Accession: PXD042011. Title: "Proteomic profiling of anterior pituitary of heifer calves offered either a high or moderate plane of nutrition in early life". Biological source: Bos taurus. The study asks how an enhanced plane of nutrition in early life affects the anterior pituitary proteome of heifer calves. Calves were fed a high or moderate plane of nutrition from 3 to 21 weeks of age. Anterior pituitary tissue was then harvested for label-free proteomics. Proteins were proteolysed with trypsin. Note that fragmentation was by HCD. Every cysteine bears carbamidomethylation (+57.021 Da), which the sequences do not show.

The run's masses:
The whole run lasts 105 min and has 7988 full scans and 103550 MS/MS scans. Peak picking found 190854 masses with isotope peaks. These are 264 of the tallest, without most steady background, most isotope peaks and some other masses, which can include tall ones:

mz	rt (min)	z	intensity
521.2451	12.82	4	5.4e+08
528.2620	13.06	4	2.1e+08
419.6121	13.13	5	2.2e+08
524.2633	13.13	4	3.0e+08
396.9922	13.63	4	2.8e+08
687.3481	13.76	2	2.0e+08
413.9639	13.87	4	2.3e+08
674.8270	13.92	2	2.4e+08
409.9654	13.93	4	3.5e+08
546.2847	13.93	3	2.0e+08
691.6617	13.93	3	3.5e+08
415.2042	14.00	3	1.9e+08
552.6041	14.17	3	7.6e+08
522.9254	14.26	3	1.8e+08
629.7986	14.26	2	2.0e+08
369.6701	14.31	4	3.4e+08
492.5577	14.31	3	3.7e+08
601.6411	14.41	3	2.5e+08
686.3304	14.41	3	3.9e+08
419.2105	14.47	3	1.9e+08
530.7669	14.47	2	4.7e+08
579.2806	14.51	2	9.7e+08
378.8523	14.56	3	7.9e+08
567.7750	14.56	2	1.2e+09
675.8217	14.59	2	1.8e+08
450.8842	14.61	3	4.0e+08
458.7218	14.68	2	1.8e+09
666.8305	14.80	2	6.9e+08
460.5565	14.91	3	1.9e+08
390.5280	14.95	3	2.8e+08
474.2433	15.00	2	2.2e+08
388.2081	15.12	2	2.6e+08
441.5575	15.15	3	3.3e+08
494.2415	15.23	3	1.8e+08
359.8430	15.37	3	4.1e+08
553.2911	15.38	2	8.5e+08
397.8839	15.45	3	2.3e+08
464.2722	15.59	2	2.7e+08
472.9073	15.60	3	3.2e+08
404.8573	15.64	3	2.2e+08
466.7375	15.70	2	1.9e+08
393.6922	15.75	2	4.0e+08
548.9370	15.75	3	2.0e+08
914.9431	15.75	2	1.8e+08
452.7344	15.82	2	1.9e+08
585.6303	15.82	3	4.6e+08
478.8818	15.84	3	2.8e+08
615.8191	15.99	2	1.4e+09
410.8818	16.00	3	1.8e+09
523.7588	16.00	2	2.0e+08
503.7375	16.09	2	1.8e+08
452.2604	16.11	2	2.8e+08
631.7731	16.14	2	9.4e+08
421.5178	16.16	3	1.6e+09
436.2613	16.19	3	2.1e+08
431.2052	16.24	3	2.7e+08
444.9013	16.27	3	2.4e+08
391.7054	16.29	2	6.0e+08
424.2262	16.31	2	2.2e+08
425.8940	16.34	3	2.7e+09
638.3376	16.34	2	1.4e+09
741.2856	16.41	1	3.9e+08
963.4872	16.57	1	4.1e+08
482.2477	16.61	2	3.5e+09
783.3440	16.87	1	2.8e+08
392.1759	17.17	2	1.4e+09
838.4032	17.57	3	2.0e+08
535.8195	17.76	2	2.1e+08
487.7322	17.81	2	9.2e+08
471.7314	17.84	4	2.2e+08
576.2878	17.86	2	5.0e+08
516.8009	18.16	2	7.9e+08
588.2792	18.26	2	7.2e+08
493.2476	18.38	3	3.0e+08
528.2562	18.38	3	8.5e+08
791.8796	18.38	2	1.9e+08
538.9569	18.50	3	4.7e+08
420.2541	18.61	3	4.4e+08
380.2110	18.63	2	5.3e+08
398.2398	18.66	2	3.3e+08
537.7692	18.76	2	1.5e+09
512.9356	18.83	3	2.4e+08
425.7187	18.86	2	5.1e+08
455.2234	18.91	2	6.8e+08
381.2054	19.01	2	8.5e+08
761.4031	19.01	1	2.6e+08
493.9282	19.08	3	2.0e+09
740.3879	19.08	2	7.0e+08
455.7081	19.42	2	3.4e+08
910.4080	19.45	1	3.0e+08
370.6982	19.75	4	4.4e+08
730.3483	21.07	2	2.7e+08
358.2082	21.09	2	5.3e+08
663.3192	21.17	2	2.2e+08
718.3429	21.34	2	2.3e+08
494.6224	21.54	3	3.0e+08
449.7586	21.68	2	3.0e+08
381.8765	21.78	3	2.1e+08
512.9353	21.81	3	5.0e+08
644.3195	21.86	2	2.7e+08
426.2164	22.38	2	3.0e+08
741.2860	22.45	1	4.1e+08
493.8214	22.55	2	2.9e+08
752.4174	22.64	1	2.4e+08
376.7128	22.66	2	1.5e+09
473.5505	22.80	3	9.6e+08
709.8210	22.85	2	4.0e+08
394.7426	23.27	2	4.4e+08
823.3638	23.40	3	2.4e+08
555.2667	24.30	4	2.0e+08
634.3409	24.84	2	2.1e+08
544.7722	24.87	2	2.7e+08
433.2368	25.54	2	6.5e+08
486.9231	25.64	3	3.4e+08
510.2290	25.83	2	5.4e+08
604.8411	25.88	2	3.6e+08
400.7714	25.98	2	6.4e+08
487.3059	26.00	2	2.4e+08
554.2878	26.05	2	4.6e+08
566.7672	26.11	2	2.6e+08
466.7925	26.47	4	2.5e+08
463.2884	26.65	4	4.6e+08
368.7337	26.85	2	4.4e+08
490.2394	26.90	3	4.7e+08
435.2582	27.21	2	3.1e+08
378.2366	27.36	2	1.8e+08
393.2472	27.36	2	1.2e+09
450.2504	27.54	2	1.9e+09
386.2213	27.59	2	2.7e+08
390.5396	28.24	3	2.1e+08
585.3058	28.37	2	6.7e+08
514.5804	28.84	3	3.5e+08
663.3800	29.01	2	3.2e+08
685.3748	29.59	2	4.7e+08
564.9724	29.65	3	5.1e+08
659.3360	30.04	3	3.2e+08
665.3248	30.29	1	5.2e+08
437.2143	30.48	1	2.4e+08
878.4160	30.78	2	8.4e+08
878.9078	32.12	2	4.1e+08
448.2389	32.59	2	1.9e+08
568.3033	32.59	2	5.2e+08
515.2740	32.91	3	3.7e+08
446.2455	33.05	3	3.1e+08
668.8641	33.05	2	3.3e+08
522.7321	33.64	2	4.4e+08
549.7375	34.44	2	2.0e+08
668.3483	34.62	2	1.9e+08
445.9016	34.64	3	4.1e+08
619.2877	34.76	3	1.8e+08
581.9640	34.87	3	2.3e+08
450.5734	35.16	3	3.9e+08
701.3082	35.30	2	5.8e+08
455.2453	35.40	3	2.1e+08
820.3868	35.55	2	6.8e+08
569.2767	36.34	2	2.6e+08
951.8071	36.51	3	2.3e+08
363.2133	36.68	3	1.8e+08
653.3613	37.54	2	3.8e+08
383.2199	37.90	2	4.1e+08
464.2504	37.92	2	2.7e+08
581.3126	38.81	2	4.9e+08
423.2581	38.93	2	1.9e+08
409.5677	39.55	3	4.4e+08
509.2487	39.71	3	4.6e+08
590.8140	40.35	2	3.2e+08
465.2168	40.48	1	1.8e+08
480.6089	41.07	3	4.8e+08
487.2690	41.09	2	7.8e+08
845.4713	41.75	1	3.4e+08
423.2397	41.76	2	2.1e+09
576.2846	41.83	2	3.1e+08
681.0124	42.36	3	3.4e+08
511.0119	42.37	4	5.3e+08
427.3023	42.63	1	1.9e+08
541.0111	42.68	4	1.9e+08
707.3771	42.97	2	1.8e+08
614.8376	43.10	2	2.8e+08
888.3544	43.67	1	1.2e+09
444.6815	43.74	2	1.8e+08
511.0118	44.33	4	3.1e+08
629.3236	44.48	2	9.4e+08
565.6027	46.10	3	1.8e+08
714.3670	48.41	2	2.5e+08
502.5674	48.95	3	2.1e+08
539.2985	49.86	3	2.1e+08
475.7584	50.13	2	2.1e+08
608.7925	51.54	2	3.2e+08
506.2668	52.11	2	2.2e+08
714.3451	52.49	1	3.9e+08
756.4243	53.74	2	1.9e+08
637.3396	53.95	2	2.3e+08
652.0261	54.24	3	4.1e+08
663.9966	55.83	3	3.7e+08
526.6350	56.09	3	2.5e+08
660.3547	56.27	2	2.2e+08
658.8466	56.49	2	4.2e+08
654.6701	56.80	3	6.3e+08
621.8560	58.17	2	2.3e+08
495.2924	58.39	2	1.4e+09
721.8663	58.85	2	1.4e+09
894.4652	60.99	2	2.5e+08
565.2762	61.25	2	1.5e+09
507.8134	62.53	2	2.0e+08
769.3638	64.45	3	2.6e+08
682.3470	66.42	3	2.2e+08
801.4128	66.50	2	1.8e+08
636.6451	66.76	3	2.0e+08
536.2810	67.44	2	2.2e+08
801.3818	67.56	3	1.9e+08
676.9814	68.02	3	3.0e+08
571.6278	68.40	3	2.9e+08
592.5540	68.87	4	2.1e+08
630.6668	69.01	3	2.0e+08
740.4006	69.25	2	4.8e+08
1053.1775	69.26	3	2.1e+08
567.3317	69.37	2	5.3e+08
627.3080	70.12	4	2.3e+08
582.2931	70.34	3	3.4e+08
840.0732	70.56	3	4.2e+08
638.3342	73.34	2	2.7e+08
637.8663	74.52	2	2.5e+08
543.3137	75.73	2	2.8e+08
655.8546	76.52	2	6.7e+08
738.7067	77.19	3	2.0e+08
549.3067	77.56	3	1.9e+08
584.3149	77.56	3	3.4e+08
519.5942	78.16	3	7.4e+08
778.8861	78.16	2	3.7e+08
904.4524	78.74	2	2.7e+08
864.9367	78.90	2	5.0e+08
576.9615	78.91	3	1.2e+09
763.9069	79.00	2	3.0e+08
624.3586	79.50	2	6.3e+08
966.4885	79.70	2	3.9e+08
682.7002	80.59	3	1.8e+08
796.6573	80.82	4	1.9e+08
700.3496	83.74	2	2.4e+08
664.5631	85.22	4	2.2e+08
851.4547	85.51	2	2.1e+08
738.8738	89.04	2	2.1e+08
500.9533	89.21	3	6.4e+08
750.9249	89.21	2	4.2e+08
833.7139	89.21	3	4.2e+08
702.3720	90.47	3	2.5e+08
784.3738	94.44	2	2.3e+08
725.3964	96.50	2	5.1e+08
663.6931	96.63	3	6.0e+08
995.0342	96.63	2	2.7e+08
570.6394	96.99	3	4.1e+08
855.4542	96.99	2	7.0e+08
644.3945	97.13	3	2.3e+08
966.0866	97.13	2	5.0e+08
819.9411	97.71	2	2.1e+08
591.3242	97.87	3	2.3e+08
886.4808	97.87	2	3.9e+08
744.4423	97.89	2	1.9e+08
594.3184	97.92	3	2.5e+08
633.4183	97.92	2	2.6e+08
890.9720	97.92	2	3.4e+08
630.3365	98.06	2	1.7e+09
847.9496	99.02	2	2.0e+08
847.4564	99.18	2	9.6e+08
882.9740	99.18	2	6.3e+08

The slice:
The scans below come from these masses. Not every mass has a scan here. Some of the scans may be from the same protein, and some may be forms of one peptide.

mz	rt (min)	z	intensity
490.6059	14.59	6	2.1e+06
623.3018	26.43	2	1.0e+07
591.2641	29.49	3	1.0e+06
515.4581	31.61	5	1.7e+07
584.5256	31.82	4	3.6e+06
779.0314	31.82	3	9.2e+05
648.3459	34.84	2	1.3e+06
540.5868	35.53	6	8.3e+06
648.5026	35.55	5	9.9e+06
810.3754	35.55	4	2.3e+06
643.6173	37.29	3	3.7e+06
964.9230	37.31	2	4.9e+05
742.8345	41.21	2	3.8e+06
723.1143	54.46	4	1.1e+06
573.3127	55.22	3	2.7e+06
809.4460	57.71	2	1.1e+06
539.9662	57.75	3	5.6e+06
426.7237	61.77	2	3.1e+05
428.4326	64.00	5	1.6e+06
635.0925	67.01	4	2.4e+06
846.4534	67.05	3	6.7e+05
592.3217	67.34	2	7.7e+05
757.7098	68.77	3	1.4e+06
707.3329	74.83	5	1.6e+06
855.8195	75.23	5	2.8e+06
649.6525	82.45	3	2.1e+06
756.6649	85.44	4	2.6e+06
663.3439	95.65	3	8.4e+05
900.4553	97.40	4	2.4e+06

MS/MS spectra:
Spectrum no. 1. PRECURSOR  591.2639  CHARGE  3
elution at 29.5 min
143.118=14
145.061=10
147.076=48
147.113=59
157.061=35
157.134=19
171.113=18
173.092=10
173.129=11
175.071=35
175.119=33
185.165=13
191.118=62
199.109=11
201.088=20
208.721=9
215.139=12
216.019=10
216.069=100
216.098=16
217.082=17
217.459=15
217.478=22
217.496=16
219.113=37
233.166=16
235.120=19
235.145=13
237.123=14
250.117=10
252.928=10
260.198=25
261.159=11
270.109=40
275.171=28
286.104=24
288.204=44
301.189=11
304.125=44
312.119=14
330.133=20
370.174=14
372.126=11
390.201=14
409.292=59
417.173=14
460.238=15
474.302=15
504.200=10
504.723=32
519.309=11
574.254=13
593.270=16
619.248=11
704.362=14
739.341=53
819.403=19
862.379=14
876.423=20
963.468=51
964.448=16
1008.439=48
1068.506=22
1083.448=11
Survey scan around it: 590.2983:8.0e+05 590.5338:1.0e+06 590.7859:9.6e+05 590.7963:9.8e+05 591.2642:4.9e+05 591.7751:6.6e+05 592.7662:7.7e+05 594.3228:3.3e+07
Interpreted peaks:
| m/z | ion |
|---|---|
| 147.08 | y1 |
| 275.17 | y2 |
| 390.20 | y3 |
| 739.34 | y6 |
| 370.17 | y6++ |
| 1008.44 | y9 |
| 504.72 | y9++ |
| 175.07 | b2 |
| 504.20 | b5 |
| 157.06 | b2-H2O |
| 286.10 | b3-H2O |
| 270.11 | PGD internal |
| 593.27 | PHDDK internal |
| 619.25 | PGDPHD internal |
Plausible peptides:
- SSEEAIFPGDPHDDKQ [very likely, 90%]

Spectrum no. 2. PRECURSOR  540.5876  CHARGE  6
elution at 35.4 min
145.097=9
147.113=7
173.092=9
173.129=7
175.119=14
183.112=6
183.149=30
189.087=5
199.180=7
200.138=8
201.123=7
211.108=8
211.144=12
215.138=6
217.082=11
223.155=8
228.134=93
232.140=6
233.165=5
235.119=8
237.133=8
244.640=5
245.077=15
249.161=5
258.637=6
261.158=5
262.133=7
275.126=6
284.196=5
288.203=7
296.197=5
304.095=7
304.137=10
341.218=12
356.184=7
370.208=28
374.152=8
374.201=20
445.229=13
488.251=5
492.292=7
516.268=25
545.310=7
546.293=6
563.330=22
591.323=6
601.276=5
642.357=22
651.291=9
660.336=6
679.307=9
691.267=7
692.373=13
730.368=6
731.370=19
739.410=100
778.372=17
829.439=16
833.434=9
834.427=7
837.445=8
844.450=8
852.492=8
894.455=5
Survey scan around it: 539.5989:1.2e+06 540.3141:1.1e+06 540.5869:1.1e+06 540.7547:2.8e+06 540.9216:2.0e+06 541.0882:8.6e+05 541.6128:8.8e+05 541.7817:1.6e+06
Interpreted peaks:
| m/z | ion |
|---|---|
| 175.12 | y1 |
| 232.14 | y2 |
| 492.29 | y4 |
| 563.33 | y5 |
| 692.37 | y6 |
| 829.44 | y7 |
| 237.13 | b2 |
| 445.23 | b4 |
| 516.27 | b5 |
| 258.64 | b5++ |
| 356.18 | b3-H2O |
Plausible peptides:
- VHHAAPLSEAPHDDAHGNFQYDHEAFLGR [very likely, 90%]

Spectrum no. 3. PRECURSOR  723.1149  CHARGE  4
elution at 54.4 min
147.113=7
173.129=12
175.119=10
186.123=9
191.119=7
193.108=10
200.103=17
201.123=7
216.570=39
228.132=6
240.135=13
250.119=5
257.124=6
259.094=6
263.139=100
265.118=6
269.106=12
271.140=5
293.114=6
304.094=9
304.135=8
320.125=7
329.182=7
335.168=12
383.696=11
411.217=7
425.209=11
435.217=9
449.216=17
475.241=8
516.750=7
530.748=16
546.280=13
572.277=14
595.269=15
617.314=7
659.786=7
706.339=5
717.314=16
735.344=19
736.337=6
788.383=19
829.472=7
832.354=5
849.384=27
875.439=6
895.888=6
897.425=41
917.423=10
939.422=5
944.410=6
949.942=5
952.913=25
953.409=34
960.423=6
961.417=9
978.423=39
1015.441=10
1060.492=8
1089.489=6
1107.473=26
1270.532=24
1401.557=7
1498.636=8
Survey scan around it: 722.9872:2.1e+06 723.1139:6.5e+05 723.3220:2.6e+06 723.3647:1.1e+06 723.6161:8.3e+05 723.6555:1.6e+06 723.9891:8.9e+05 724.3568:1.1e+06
Interpreted peaks:
| m/z | ion |
|---|---|
| 175.12 | y1 |
| 475.24 | y3 |
| 546.28 | y4 |
| 617.31 | y5 |
| 788.38 | y7 |
| 917.42 | y8 |
| 201.12 | b2 |
| 329.18 | b4 |
| 240.14 | b3-H2O |
| 173.13 | a2 |
Plausible peptides:
- LSGAQAQALGLVNHAVAQNEEGNAAYHR [very likely, 90%]

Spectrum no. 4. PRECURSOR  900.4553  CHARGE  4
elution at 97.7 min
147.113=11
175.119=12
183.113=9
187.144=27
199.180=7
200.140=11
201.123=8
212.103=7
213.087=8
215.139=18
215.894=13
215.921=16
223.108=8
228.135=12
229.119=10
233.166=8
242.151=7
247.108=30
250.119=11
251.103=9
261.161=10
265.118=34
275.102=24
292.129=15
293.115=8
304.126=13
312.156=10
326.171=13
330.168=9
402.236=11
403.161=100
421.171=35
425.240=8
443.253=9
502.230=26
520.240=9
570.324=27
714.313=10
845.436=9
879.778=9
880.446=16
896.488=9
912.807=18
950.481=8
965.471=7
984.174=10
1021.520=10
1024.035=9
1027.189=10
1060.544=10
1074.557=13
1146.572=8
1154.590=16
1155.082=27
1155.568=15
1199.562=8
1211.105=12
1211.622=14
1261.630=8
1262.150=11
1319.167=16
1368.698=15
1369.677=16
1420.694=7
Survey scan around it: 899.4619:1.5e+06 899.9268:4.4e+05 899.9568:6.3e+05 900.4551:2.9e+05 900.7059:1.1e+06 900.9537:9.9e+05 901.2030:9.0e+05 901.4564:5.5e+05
Interpreted peaks:
| m/z | ion |
|---|---|
| 147.11 | y1 |
| 1024.04 | y18++ |
| 1074.56 | y19++ |
| 1154.59 | y20++ |
| 1211.11 | y21++ |
| 1261.63 | y22++ |
| 1319.17 | y23++ |
| 879.78 | y23+++ |
| 1368.70 | y24++ |
| 912.81 | y24+++ |
| 950.48 | y25+++ |
| 984.17 | y26+++ |
| 1027.19 | y27+++ |
| 293.12 | b2 |
| 421.17 | b3 |
| 520.24 | b4 |
| 275.10 | b2-H2O |
| 403.16 | b3-H2O |
| 502.23 | b4-H2O |
| 265.12 | a2 |
| 183.11 | LS-H2O internal |
| 187.14 | TI-CO internal |
| 200.14 | QV-CO internal |
| 201.12 | LS internal |
| 215.14 | TI internal |
| 228.14 | QV internal |
| 229.12 | VE internal |
| 242.15 | QL internal |
| 292.13 | YQ internal |
| 312.16 | VET-H2O internal |
| 330.17 | VET internal |
| 443.25 | VETI internal |
| 1155.08 | y20++ iso1 |
Plausible peptides:
- EYQVETIVDTLCTNMLSDKEQLRDISSIGLK [very likely, 90%]

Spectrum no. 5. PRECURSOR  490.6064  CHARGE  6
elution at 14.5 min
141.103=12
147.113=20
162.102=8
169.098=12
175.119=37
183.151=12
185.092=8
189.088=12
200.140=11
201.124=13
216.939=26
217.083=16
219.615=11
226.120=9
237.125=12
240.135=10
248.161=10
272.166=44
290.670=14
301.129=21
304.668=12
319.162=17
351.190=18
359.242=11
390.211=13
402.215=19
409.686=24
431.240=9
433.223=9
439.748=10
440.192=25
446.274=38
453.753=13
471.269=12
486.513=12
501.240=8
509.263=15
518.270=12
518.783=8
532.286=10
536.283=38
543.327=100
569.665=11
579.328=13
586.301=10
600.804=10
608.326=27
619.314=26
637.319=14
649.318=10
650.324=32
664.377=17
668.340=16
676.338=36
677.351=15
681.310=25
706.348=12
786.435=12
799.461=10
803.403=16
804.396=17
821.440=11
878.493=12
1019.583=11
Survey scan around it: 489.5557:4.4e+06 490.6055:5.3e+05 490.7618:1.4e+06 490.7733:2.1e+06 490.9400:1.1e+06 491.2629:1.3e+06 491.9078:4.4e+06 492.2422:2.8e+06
Interpreted peaks:
| m/z | ion |
|---|---|
| 175.12 | y1 |
| 359.24 | y3 |
| 446.27 | y4 |
| 543.33 | y5 |
| 272.17 | y5++ |
| 878.49 | y8 |
| 439.75 | y8++ |
| 518.78 | y10++ |
| 351.19 | b3 |
| 219.62 | b4++ |
| 509.26 | b5 |
| 637.32 | b6 |
| 319.16 | b6++ |
| 821.44 | b8 |
| 799.46 | b15++ |
| 431.24 | y8-NH3++ |
| 619.31 | b6-H2O |
| 240.14 | PAA internal |
| 433.22 | PTHP internal |
Plausible peptides:
- RGHSAQIAKPIRPGQHPAASPTHPSAIR [very likely, 90%]
Looks chimeric with: RLNSHINALHQGTQTNR/4 at m/z 490.76, with y3 390.21, b4 471.27, y4 518.27, b5 608.33, y6 676.34, y7 804.40, b9 1019.58

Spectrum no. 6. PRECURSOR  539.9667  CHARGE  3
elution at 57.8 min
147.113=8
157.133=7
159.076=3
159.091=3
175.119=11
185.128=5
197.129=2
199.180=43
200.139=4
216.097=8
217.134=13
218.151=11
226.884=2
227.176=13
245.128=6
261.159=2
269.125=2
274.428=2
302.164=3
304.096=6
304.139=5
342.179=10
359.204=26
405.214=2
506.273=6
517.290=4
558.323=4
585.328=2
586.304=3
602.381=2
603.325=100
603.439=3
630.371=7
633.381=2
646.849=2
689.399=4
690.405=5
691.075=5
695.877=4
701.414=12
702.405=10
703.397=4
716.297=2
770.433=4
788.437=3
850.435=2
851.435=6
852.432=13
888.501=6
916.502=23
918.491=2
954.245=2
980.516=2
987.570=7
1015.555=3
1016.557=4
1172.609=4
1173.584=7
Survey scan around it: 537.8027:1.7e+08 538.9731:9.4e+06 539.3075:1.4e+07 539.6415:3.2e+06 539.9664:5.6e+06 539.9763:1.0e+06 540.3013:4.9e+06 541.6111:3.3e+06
Interpreted peaks:
| m/z | ion |
|---|---|
| 175.12 | y1 |
| 359.20 | y3 |
| 506.27 | y4 |
| 603.33 | y5 |
| 302.16 | y5++ |
| 702.41 | y6 |
| 517.29 | b4 |
| 630.37 | b5 |
| 701.41 | b6 |
| 788.44 | b7 |
| 916.50 | b8 |
| 1015.56 | b9 |
| 245.13 | y2-NH3 |
| 342.18 | y3-NH3 |
| 586.30 | y5-NH3 |
| 770.43 | b7-H2O |
| 602.38 | a5 |
| 888.50 | a8 |
| 987.57 | a9 |
| 157.13 | LA-CO internal |
| 159.08 | AS internal |
| 185.13 | LA internal |
| 197.13 | VP internal |
| 216.10 | SQ internal |
| 261.16 | FL internal |
Plausible peptides:
- VRNFLASQVPFPSR [near certain, 99%]

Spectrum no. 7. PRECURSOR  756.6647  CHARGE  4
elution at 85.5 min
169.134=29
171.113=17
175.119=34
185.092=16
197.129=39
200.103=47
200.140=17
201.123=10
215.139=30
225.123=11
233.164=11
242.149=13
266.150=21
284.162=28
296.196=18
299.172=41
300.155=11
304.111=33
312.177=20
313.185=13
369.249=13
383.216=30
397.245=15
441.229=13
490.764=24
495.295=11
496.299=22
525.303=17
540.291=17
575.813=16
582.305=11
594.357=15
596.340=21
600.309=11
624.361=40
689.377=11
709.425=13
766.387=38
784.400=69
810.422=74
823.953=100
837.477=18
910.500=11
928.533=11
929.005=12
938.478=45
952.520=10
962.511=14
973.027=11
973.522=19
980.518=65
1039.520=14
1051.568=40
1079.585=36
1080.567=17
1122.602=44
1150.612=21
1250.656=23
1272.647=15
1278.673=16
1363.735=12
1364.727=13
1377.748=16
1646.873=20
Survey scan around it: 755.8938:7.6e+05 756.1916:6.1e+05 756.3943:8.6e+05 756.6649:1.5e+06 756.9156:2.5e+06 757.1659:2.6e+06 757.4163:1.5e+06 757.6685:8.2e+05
Interpreted peaks:
| m/z | ion |
|---|---|
| 175.12 | y1 |
| 312.18 | y2 |
| 383.22 | y3 |
| 496.30 | y4 |
| 624.36 | y6 |
| 810.42 | y8 |
| 938.48 | y9 |
| 1051.57 | y10 |
| 1122.60 | y11 |
| 1250.66 | y12 |
| 1363.74 | y13 |
| 1646.87 | y16 |
| 823.95 | y16++ |
| 973.03 | y19++ |
| 600.31 | b5 |
| 784.40 | b7 |
| 441.23 | b8++ |
| 980.52 | b9 |
| 490.76 | b9++ |
| 1079.59 | b10 |
| 540.29 | b10++ |
| 1150.61 | b11 |
| 575.81 | b11++ |
| 1278.67 | b12 |
| 1377.75 | b13 |
| 689.38 | b13++ |
| 929.01 | y18-NH3++ |
| 225.12 | b2-H2O |
| 582.31 | b5-H2O |
| 766.39 | b7-H2O |
| 962.51 | b9-H2O |
| 215.14 | a2 |
| 952.52 | a9 |
| 169.13 | PV-CO internal |
| 171.11 | VA internal |
| 185.09 | PS internal |
| 197.13 | PV internal |
| 200.10 | AQ internal |
| 201.12 | LS internal |
| 242.15 | LQ internal |
| 266.15 | SPV-H2O internal |
| 284.16 | SPV internal |
| 296.20 | PVV internal |
| 299.17 | VAQ internal |
| 313.19 | LQA internal |
| 397.25 | PSVL internal |
| 495.30 | PVVAQ internal |
| 525.30 | PSVLQ internal |
| 594.36 | PVVAQV internal |
| 596.34 | PSVLQA internal |
| 973.52 | y19++ iso1 |
| 1364.73 | y13 iso1 |
Plausible peptides:
- ELSRNPSPVVAQVPSVLQALQGEGALAHR [near certain, 99%]

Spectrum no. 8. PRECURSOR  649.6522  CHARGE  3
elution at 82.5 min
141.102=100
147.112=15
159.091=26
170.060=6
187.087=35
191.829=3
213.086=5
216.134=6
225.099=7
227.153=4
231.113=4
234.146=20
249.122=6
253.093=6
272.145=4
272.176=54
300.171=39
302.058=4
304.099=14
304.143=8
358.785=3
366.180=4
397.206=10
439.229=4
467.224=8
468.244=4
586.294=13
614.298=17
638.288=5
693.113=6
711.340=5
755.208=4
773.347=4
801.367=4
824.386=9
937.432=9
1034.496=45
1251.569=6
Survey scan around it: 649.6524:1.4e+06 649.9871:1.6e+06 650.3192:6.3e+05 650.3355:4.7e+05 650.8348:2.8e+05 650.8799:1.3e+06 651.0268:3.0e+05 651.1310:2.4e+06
Interpreted peaks:
| m/z | ion |
|---|---|
| 147.11 | y1 |
| 234.15 | y2 |
| 397.21 | y3 |
| 468.24 | y4 |
| 711.34 | y6 |
| 937.43 | y8 |
| 1034.50 | y9 |
| 824.39 | y14++ |
| 300.17 | b2 |
| 216.13 | y2-H2O |
| 272.18 | a2 |
| 225.10 | DH-CO internal |
| 231.11 | FT-H2O internal |
| 249.12 | FT internal |
| 253.09 | DH internal |
| 467.22 | TLDH internal |
| 638.29 | PPEGWA internal |
| 159.09 | imm W |
Plausible peptides:
- LWFTLDHPPEGWAYSK [near certain, 99%]

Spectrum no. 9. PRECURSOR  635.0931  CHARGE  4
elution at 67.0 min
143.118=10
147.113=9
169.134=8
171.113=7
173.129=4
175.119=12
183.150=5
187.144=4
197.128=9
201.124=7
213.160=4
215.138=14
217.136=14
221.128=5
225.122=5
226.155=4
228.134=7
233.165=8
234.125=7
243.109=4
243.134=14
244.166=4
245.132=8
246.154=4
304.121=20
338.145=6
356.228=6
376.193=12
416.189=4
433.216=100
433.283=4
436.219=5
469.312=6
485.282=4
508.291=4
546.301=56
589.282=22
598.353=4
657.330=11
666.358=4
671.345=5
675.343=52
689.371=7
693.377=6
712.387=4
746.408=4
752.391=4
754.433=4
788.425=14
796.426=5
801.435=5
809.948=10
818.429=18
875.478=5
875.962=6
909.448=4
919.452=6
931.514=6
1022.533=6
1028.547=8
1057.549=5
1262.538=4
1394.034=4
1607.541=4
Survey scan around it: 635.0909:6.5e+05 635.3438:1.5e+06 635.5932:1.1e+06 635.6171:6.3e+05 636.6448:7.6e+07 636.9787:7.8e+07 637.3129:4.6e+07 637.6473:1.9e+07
Interpreted peaks:
| m/z | ion |
|---|---|
| 175.12 | y1 |
| 376.19 | y3 |
| 433.22 | y4 |
| 546.30 | y5 |
| 675.34 | y6 |
| 788.43 | y7 |
| 919.45 | y8 |
| 228.13 | b2 |
| 356.23 | b3 |
| 469.31 | b4 |
| 598.35 | b5 |
| 712.39 | b6 |
| 689.37 | b12++ |
| 809.95 | b14++ |
| 875.48 | b15++ |
| 416.19 | y4-NH3 |
| 657.33 | y6-H2O |
| 226.16 | b4-H2O++ |
| 801.44 | b14-NH3++ |
| 143.12 | LG-CO internal |
| 171.11 | LG internal |
| 173.13 | IS-CO internal |
| 201.12 | IS internal |
| 215.14 | IE-CO internal |
| 217.14 | ML-CO internal |
| 225.12 | IE-H2O internal |
| 243.13 | IE internal |
| 245.13 | ML internal |
Plausible peptides:
- INKIENISSLHQLQMLELGSNR [near certain, 99%]

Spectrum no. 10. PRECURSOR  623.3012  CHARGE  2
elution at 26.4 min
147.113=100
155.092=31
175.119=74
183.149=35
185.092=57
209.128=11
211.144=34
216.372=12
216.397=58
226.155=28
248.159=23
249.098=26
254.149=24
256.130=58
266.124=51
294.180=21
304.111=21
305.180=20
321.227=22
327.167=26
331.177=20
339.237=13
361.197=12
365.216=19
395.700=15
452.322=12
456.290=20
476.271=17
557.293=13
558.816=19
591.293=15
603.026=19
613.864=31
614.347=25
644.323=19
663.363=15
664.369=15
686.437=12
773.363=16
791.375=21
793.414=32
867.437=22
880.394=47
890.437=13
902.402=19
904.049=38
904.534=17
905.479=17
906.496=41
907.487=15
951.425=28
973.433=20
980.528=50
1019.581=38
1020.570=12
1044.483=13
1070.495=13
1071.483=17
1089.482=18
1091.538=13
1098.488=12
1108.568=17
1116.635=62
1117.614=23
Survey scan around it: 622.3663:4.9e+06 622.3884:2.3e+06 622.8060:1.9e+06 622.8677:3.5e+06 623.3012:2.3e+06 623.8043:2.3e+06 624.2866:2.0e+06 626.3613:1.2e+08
Interpreted peaks:
| m/z | ion |
|---|---|
| 175.12 | y1 |
| 331.18 | y5++ |
| 395.70 | y6++ |
| 185.09 | b2 |
| 256.13 | b3 |
| 327.17 | b4 |
| 1071.48 | b10 |
| 557.29 | y4-NH3 |
| 644.32 | y5-NH3 |
| 773.36 | y6-NH3 |
| 902.40 | y7-NH3 |
| 973.43 | y8-NH3 |
| 1044.48 | y9-NH3 |
Plausible peptides:
- [+42.0106]-AAAAEESGWRR [near certain, 99%]

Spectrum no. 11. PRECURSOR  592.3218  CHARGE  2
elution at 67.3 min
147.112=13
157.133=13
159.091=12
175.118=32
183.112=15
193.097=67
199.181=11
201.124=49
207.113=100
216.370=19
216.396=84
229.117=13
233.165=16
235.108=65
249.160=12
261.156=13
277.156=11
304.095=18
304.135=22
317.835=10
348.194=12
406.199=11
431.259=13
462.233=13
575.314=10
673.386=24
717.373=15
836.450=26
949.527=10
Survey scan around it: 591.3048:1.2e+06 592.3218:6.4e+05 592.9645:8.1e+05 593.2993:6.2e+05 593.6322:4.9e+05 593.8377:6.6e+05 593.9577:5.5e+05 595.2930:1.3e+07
Interpreted peaks:
| m/z | ion |
|---|---|
| 147.11 | y1 |
| 261.16 | y2 |
| 431.26 | y4 |
| 673.39 | y6 |
| 836.45 | y7 |
| 949.53 | y8 |
| 235.11 | b2 |
| 348.19 | b3 |
| 207.11 | a2 |
| 406.20 | LYE internal |
Plausible peptides:
- SFLYEIVANK [near certain, 99%]

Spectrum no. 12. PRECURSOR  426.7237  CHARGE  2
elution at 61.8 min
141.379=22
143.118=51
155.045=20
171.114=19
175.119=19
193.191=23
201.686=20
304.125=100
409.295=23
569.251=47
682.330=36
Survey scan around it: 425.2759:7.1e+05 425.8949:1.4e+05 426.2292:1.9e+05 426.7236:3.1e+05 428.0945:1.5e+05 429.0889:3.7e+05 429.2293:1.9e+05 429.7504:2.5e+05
Interpreted peaks:
| m/z | ion |
|---|---|
| 175.12 | y1 |
| 569.25 | y4 |
| 682.33 | y5 |
| 171.11 | b2 |
| 143.12 | a2 |
Plausible peptides:
- GLIFCSR [likely, 75%]

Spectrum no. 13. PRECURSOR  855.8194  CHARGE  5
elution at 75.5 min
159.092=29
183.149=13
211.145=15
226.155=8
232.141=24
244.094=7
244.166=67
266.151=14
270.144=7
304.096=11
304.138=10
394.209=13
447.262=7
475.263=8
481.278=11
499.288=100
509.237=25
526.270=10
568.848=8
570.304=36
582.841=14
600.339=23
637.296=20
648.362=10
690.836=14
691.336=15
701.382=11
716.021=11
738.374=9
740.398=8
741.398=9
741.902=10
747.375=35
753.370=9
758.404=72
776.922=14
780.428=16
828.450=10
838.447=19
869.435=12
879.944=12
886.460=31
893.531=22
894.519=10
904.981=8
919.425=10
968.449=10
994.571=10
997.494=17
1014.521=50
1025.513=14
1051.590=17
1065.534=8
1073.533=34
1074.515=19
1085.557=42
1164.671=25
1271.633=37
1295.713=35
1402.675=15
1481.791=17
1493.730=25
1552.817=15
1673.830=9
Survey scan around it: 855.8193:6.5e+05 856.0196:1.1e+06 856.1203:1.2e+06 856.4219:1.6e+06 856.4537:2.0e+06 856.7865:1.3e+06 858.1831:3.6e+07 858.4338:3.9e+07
Interpreted peaks:
| m/z | ion |
|---|---|
| 232.14 | y2 |
| 475.26 | y4 |
| 159.09 | y4+++ |
| 691.34 | y6 |
| 968.45 | y17++ |
| 1073.53 | y19++ |
| 716.02 | y19+++ |
| 690.84 | b13++ |
| 1493.73 | b14 |
| 747.38 | b14++ |
| 879.94 | b17++ |
| 738.37 | b14-H2O++ |
Plausible peptides:
- DGKLN[+0.9840]GSEVGHWVLPPAQDQPLVEANHLLHESDTDKDGR [toss-up, 50%]

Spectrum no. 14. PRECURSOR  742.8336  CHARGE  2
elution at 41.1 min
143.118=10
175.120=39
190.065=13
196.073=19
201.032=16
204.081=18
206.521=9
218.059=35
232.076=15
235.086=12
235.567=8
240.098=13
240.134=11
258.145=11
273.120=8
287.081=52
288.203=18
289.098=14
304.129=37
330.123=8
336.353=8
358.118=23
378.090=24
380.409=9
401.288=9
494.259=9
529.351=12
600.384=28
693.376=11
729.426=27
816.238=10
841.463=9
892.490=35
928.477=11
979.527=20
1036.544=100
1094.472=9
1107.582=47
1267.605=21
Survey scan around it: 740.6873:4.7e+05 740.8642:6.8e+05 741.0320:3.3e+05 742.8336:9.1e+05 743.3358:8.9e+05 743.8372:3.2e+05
Interpreted peaks:
| m/z | ion |
|---|---|
| 175.12 | y1 |
| 288.20 | y2 |
| 401.29 | y3 |
| 529.35 | y4 |
| 600.38 | y5 |
| 729.43 | y6 |
| 892.49 | y7 |
| 979.53 | y8 |
| 1036.54 | y9 |
| 1107.58 | y10 |
| 1267.61 | y11 |
| 218.06 | b2 |
| 378.09 | b3 |
| 190.07 | a2 |
| 204.08 | CA-CO internal |
| 232.08 | CA internal |
| 289.10 | CAG internal |
Plausible peptides:
- GCCAGSYEAQLLR [near certain, 99%]

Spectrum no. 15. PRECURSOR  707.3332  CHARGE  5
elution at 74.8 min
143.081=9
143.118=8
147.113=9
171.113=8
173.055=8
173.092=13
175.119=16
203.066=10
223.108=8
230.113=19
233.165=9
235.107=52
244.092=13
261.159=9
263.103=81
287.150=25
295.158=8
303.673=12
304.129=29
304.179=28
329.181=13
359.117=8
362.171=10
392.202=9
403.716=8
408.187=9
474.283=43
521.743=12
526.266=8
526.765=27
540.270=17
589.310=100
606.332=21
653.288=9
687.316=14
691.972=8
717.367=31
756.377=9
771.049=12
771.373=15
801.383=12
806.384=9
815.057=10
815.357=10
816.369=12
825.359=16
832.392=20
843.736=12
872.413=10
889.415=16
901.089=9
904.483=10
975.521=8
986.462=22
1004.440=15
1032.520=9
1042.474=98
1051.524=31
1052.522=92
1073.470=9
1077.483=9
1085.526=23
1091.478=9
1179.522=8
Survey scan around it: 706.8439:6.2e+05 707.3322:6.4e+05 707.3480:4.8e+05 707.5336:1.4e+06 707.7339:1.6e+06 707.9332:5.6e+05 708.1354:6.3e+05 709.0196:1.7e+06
Interpreted peaks:
| m/z | ion |
|---|---|
| 175.12 | y1 |
| 540.27 | y4 |
| 816.37 | y6 |
| 1042.47 | y8 |
| 521.74 | y8++ |
| 1179.52 | y9 |
| 806.38 | y13++ |
| 771.05 | y19+++ |
| 843.74 | y21+++ |
| 901.09 | y23+++ |
| 304.18 | b2 |
| 474.28 | b4 |
| 589.31 | b5 |
| 295.16 | b5++ |
| 717.37 | b6 |
| 832.39 | b7 |
| 889.42 | b8 |
| 1004.44 | b9 |
| 1091.48 | b10 |
| 287.15 | b2-NH3 |
| 815.36 | b7-NH3 |
| 408.19 | b7-NH3++ |
| 1073.47 | b10-H2O |
| 143.12 | VA-CO internal |
| 171.11 | VA internal |
| 173.06 | DG internal |
| 173.09 | AT internal |
| 203.07 | DS internal |
| 233.17 | FL-CO internal |
| 244.09 | DQ internal |
| 261.16 | FL internal |
| 359.12 | DQD internal |
Plausible peptides:
- FRVADQDGDSMATREELTAFLHPEEFPHMR [near certain, 99%]

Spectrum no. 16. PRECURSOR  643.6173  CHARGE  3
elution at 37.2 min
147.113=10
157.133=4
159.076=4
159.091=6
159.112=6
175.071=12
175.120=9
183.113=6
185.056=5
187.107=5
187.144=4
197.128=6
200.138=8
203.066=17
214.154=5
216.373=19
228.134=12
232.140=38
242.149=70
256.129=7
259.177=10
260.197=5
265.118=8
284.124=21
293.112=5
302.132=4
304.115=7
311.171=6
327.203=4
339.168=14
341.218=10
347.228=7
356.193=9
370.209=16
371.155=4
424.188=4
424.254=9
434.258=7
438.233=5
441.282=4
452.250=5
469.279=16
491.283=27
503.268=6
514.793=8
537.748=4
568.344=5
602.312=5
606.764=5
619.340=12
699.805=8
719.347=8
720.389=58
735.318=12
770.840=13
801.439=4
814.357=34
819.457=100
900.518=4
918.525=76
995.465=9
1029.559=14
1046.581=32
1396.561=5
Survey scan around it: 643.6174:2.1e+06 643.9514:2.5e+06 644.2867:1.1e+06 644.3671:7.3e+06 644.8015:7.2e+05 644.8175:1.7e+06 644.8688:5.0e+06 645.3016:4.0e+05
Interpreted peaks:
| m/z | ion |
|---|---|
| 175.12 | y1 |
| 232.14 | y2 |
| 503.27 | y4 |
| 719.35 | y6 |
| 606.76 | y10++ |
| 699.81 | y11++ |
| 735.32 | y12++ |
| 770.84 | y13++ |
| 814.36 | y14++ |
| 203.07 | b2 |
| 302.13 | b3 |
| 185.06 | b2-H2O |
| 284.12 | b3-H2O |
| 371.16 | b4-H2O |
| 175.07 | a2 |
| 159.09 | imm W |
Plausible peptides:
- DSVSAAWNTYDTDRDGR [near certain, 99%]
Looks chimeric with: GAIQVVTQGSSLK/2 at m/z 644.37, with y1 147.11, b3 242.15, y2 260.20, y3 347.23, b4 370.21, y4 434.26, b5 469.28, y5 491.28, b6 568.34, y6 619.34, y7 720.39, y8 819.46, y9 918.53, y10 1046.58

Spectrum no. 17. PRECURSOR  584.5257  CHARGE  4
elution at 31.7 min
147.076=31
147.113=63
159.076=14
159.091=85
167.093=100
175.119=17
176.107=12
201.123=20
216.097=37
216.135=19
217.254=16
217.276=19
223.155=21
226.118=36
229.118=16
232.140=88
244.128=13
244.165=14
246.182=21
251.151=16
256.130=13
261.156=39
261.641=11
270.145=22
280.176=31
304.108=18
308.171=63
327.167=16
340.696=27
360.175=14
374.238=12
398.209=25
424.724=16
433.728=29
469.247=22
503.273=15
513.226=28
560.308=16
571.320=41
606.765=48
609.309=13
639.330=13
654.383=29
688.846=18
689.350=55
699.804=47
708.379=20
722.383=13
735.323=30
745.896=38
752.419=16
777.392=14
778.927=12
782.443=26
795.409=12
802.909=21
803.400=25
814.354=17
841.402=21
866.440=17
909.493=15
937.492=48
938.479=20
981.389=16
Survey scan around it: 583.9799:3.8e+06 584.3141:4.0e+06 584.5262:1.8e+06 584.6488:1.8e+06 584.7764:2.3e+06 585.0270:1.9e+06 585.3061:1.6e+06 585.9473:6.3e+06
Compared with scan 16, this peptide measures about 406.24 Da heavier. Recurring here: scan 16's y1, y2, y4, y10++, y11++, y12++ and y14++. Shifted by that mass: that scan's b2 to 609.31 (b5 here), b3 to 708.38 (b6 here).
Interpreted peaks:
| m/z | ion |
|---|---|
| 175.12 | y1 |
| 232.14 | y2 |
| 503.27 | y4 |
| 360.18 | y6++ |
| 606.77 | y10++ |
| 699.80 | y11++ |
| 735.32 | y12++ |
| 814.35 | y14++ |
| 251.15 | b2 |
| 261.64 | b4++ |
| 609.31 | b5 |
| 708.38 | b6 |
| 795.41 | b7 |
| 398.21 | b7++ |
| 866.44 | b8 |
| 433.73 | b8++ |
| 937.49 | b9 |
| 469.25 | b9++ |
| 777.39 | b7-H2O |
| 424.72 | b8-H2O++ |
| 223.16 | a2 |
| 909.49 | a9 |
| 159.09 | imm W |
Plausible peptides:
- HIRDSVSAAWNTYDTDRDGR [near certain, 99%]

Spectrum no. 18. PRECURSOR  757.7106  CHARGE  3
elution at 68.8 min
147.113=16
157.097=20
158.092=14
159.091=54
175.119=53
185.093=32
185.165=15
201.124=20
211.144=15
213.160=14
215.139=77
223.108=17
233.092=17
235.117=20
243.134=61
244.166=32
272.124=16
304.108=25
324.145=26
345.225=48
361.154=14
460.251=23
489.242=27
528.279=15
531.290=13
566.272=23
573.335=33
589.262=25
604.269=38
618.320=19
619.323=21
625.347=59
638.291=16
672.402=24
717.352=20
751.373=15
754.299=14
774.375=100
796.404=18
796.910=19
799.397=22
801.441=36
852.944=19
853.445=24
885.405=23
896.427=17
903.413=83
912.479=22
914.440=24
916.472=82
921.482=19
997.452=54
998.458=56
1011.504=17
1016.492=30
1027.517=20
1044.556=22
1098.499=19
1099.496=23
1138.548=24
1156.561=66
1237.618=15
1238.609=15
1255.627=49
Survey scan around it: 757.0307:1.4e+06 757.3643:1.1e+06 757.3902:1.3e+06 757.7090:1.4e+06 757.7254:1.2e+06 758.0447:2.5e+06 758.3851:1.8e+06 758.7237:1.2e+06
Interpreted peaks:
| m/z | ion |
|---|---|
| 147.11 | y1 |
| 489.24 | y4 |
| 604.27 | y5 |
| 717.35 | y6 |
| 774.38 | y7 |
| 903.41 | y8 |
| 1016.49 | y9 |
| 243.13 | b2 |
| 914.44 | b8 |
| 1027.52 | b9 |
| 1156.56 | b10 |
| 1255.63 | b11 |
| 885.41 | y8-H2O |
| 896.43 | b8-H2O |
| 1138.55 | b10-H2O |
| 1237.62 | b11-H2O |
| 1238.61 | b11-NH3 |
| 215.14 | a2 |
Plausible peptides:
- ELYLSHNGIEVIEGLDNNNK [near certain, 99%]
Looks chimeric with: SPSPGYPLICVTPCDPHFPK/3 at m/z 757.03, with b2 185.09, y2 244.17, b3 272.12, b6 589.26, y5 625.35, b8 799.40, b9 912.48, y8 997.45, y9 1098.50

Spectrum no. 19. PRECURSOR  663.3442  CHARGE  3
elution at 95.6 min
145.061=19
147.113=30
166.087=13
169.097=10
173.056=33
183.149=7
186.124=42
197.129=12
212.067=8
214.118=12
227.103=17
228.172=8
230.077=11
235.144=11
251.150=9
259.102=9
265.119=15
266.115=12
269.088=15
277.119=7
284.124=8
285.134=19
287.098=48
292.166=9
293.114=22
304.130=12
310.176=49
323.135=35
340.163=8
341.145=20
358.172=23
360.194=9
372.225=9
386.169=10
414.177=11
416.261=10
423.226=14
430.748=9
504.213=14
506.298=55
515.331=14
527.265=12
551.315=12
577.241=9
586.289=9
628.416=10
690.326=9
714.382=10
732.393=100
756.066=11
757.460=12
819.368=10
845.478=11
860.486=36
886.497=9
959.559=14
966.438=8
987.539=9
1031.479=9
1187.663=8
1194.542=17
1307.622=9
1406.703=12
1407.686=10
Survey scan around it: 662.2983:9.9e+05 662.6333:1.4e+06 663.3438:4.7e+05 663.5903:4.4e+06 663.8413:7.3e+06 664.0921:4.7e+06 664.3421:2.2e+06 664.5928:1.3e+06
Interpreted peaks:
| m/z | ion |
|---|---|
| 416.26 | y3 |
| 515.33 | y4 |
| 628.42 | y5 |
| 757.46 | y6 |
| 886.50 | y7 |
| 987.54 | y8 |
| 1187.66 | y10 |
Plausible peptides:
- QLEESVDSLTEELVQLR [very likely, 90%]
Looks chimeric with: GDNVYEFHLEFLDLVKPEPVYK/4 at m/z 663.59, with y1 147.11, b2 173.06, b3 287.10, y2 310.18, b4 386.17, y4 506.30, y6 732.39, y7 860.49, y8 959.56

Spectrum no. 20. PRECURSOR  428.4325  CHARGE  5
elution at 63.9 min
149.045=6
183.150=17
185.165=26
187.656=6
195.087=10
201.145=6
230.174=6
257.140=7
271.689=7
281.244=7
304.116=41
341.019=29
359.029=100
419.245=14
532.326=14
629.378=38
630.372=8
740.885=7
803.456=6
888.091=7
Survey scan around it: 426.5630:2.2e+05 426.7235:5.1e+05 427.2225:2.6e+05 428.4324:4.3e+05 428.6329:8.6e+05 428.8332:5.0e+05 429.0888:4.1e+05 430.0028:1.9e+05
Interpreted peaks:
| m/z | ion |
|---|---|
| 419.25 | y3 |
| 532.33 | y4 |
| 629.38 | y5 |
| 185.17 | a2 |
Plausible peptides:
- VINDPIHGHIEFHPLLMR [toss-up, 60%]

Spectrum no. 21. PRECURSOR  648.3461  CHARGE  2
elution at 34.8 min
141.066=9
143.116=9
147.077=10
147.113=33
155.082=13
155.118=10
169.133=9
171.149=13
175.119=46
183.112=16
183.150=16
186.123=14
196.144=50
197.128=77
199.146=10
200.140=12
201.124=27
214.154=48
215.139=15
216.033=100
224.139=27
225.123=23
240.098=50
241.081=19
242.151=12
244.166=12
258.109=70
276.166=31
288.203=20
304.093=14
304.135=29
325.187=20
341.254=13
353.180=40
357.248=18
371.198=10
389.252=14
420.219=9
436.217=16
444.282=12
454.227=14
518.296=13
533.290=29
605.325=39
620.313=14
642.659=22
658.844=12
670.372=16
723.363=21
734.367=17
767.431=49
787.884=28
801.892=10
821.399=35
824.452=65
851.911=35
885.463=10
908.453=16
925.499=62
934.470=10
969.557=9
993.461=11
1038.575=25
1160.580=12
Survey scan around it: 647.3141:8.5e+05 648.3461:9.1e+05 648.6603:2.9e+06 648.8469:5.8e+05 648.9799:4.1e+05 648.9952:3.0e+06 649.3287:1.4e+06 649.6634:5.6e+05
Interpreted peaks:
| m/z | ion |
|---|---|
| 147.11 | y1 |
| 357.25 | y3 |
| 444.28 | y4 |
| 670.37 | y6 |
| 767.43 | y7 |
| 824.45 | y8 |
| 925.50 | y9 |
| 1038.58 | y10 |
| 258.11 | b2 |
| 371.20 | b3 |
| 723.36 | b7 |
| 240.10 | b2-H2O |
| 241.08 | b2-NH3 |
| 353.18 | b3-H2O |
| 454.23 | b4-H2O |
Plausible peptides:
- EQITGPPESPIK [near certain, 99%]
Looks chimeric with: QLQEERPELSESELTR/3 at m/z 648.66, with y1 175.12, b2 242.15, y2 276.17, y3 389.25, y4 518.30, y5 605.33, y6 734.37, y7 821.40, y10 1160.58

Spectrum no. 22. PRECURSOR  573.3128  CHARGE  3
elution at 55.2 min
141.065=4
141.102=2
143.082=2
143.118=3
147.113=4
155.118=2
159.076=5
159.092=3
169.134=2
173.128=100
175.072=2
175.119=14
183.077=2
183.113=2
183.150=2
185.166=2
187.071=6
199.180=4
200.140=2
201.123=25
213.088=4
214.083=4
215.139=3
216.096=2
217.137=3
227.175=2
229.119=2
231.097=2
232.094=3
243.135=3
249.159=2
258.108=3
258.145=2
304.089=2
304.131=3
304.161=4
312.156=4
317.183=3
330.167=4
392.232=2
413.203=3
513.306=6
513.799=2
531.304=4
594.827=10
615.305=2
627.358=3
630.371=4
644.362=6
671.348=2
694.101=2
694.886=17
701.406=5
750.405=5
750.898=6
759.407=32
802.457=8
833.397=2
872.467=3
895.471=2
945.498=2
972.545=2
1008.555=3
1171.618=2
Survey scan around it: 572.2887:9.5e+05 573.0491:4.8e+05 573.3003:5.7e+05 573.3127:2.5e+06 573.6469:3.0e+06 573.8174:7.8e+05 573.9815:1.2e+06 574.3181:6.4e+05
Interpreted peaks:
| m/z | ion |
|---|---|
| 175.12 | y1 |
| 627.36 | y5 |
| 392.23 | y6++ |
| 594.83 | y9++ |
| 644.36 | y10++ |
| 694.89 | y11++ |
| 759.41 | y12++ |
| 201.12 | b2 |
| 330.17 | b3 |
| 895.47 | y7-NH3 |
| 1008.56 | y8-NH3 |
| 1171.62 | y9-NH3 |
| 750.41 | y12-H2O++ |
| 750.90 | y12-NH3++ |
| 183.11 | b2-H2O |
| 312.16 | b3-H2O |
| 413.20 | b4-H2O |
| 173.13 | a2 |
| 213.09 | ET-H2O internal |
| 215.14 | LE-CO internal |
| 231.10 | ET internal |
| 243.14 | LE internal |
Plausible peptides:
- SLETVYLERNPLQR [near certain, 99%]

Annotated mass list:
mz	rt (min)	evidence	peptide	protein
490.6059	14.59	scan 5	RGHSAQIAKPIRPGQHPAASPTHPSAIR	KIF5B
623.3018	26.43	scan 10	[+42.0106]-AAAAEESGWRR	PYCR3
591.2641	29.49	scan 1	SSEEAIFPGDPHDDKQ	PRR15
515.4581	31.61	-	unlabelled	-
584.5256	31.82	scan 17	HIRDSVSAAWNTYDTDRDGR	RCN3
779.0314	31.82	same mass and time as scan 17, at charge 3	HIRDSVSAAWNTYDTDRDGR	RCN3
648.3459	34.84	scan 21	EQITGPPESPIK	SAMHD1
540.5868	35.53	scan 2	VHHAAPLSEAPHDDAHGNFQYDHEAFLGR	RCN3
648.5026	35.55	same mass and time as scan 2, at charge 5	VHHAAPLSEAPHDDAHGNFQYDHEAFLGR	RCN3
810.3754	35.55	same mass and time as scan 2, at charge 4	VHHAAPLSEAPHDDAHGNFQYDHEAFLGR	RCN3
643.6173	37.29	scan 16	DSVSAAWNTYDTDRDGR	RCN3
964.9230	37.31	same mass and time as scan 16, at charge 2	DSVSAAWNTYDTDRDGR	RCN3
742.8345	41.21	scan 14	GCCAGSYEAQLLR	PYCR3
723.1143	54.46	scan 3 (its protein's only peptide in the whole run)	LSGAQAQALGLVNHAVAQNEEGNAAYHR	ECHDC2 (rests on one peptide)
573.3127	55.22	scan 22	SLETVYLERNPLQR	PPP1R7
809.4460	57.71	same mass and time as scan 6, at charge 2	VRNFLASQVPFPSR	HSD17B10
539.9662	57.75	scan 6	VRNFLASQVPFPSR	HSD17B10
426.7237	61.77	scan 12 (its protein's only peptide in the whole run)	GLIFCSR (uncertain)	PRICKLE3, if the peptide is right (rests on one peptide)
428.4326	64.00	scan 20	VINDPIHGHIEFHPLLMR (uncertain)	SAMHD1, if the peptide is right
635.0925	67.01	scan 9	INKIENISSLHQLQMLELGSNR	PPP1R7
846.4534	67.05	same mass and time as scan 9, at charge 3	INKIENISSLHQLQMLELGSNR	PPP1R7
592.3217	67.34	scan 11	SFLYEIVANK	SAMHD1
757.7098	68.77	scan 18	ELYLSHNGIEVIEGLDNNNK	PPP1R7
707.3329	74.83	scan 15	FRVADQDGDSMATREELTAFLHPEEFPHMR	RCN3
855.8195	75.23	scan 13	DGKLN[+0.9840]GSEVGHWVLPPAQDQPLVEANHLLHESDTDKDGR (only a guess)	RCN3, if the peptide is right
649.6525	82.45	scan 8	LWFTLDHPPEGWAYSK	CYB5R1
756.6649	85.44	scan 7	ELSRNPSPVVAQVPSVLQALQGEGALAHR	PYCR3
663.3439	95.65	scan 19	QLEESVDSLTEELVQLR	KIF5B
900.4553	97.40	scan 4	EYQVETIVDTLCTNMLSDKEQLRDISSIGLK	CAND1

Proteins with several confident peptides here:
- Scans 2, 15, 16 and 17: 4 peptides of Reticulocalbin-3 (RCN3, Q2KJ39). These scans cover residues 34-62, 113-132 and 172-201 of its 328 residues. Scan 13 may belong here too.
- Scans 5 and 19: 2 peptides of Kinesin-like protein (KIF5B, A0A3Q1MXL6). These scans cover residues 686-702 and 941-968 of its 990 residues.
- Scans 7, 10 and 14: 3 peptides of Pyrroline-5-carboxylate reductase 3 (PYCR3, Q58D08). These scans cover residues 2-12, 143-155 and 272-300 of its 308 residues.
- Scans 9, 18 and 22: 3 peptides of Protein phosphatase 1 regulatory subunit 7 (PPP1R7, Q3T0W4). These scans cover residues 176-197, 256-275 and 322-335 of its 360 residues.
- Scans 11 and 21: 2 peptides of Deoxynucleoside triphosphate triphosphohydrolase SAMHD1 (SAMHD1, Q0VCA5). These scans cover residues 258-269 and 284-293 of its 589 residues. Scan 20 may belong here too.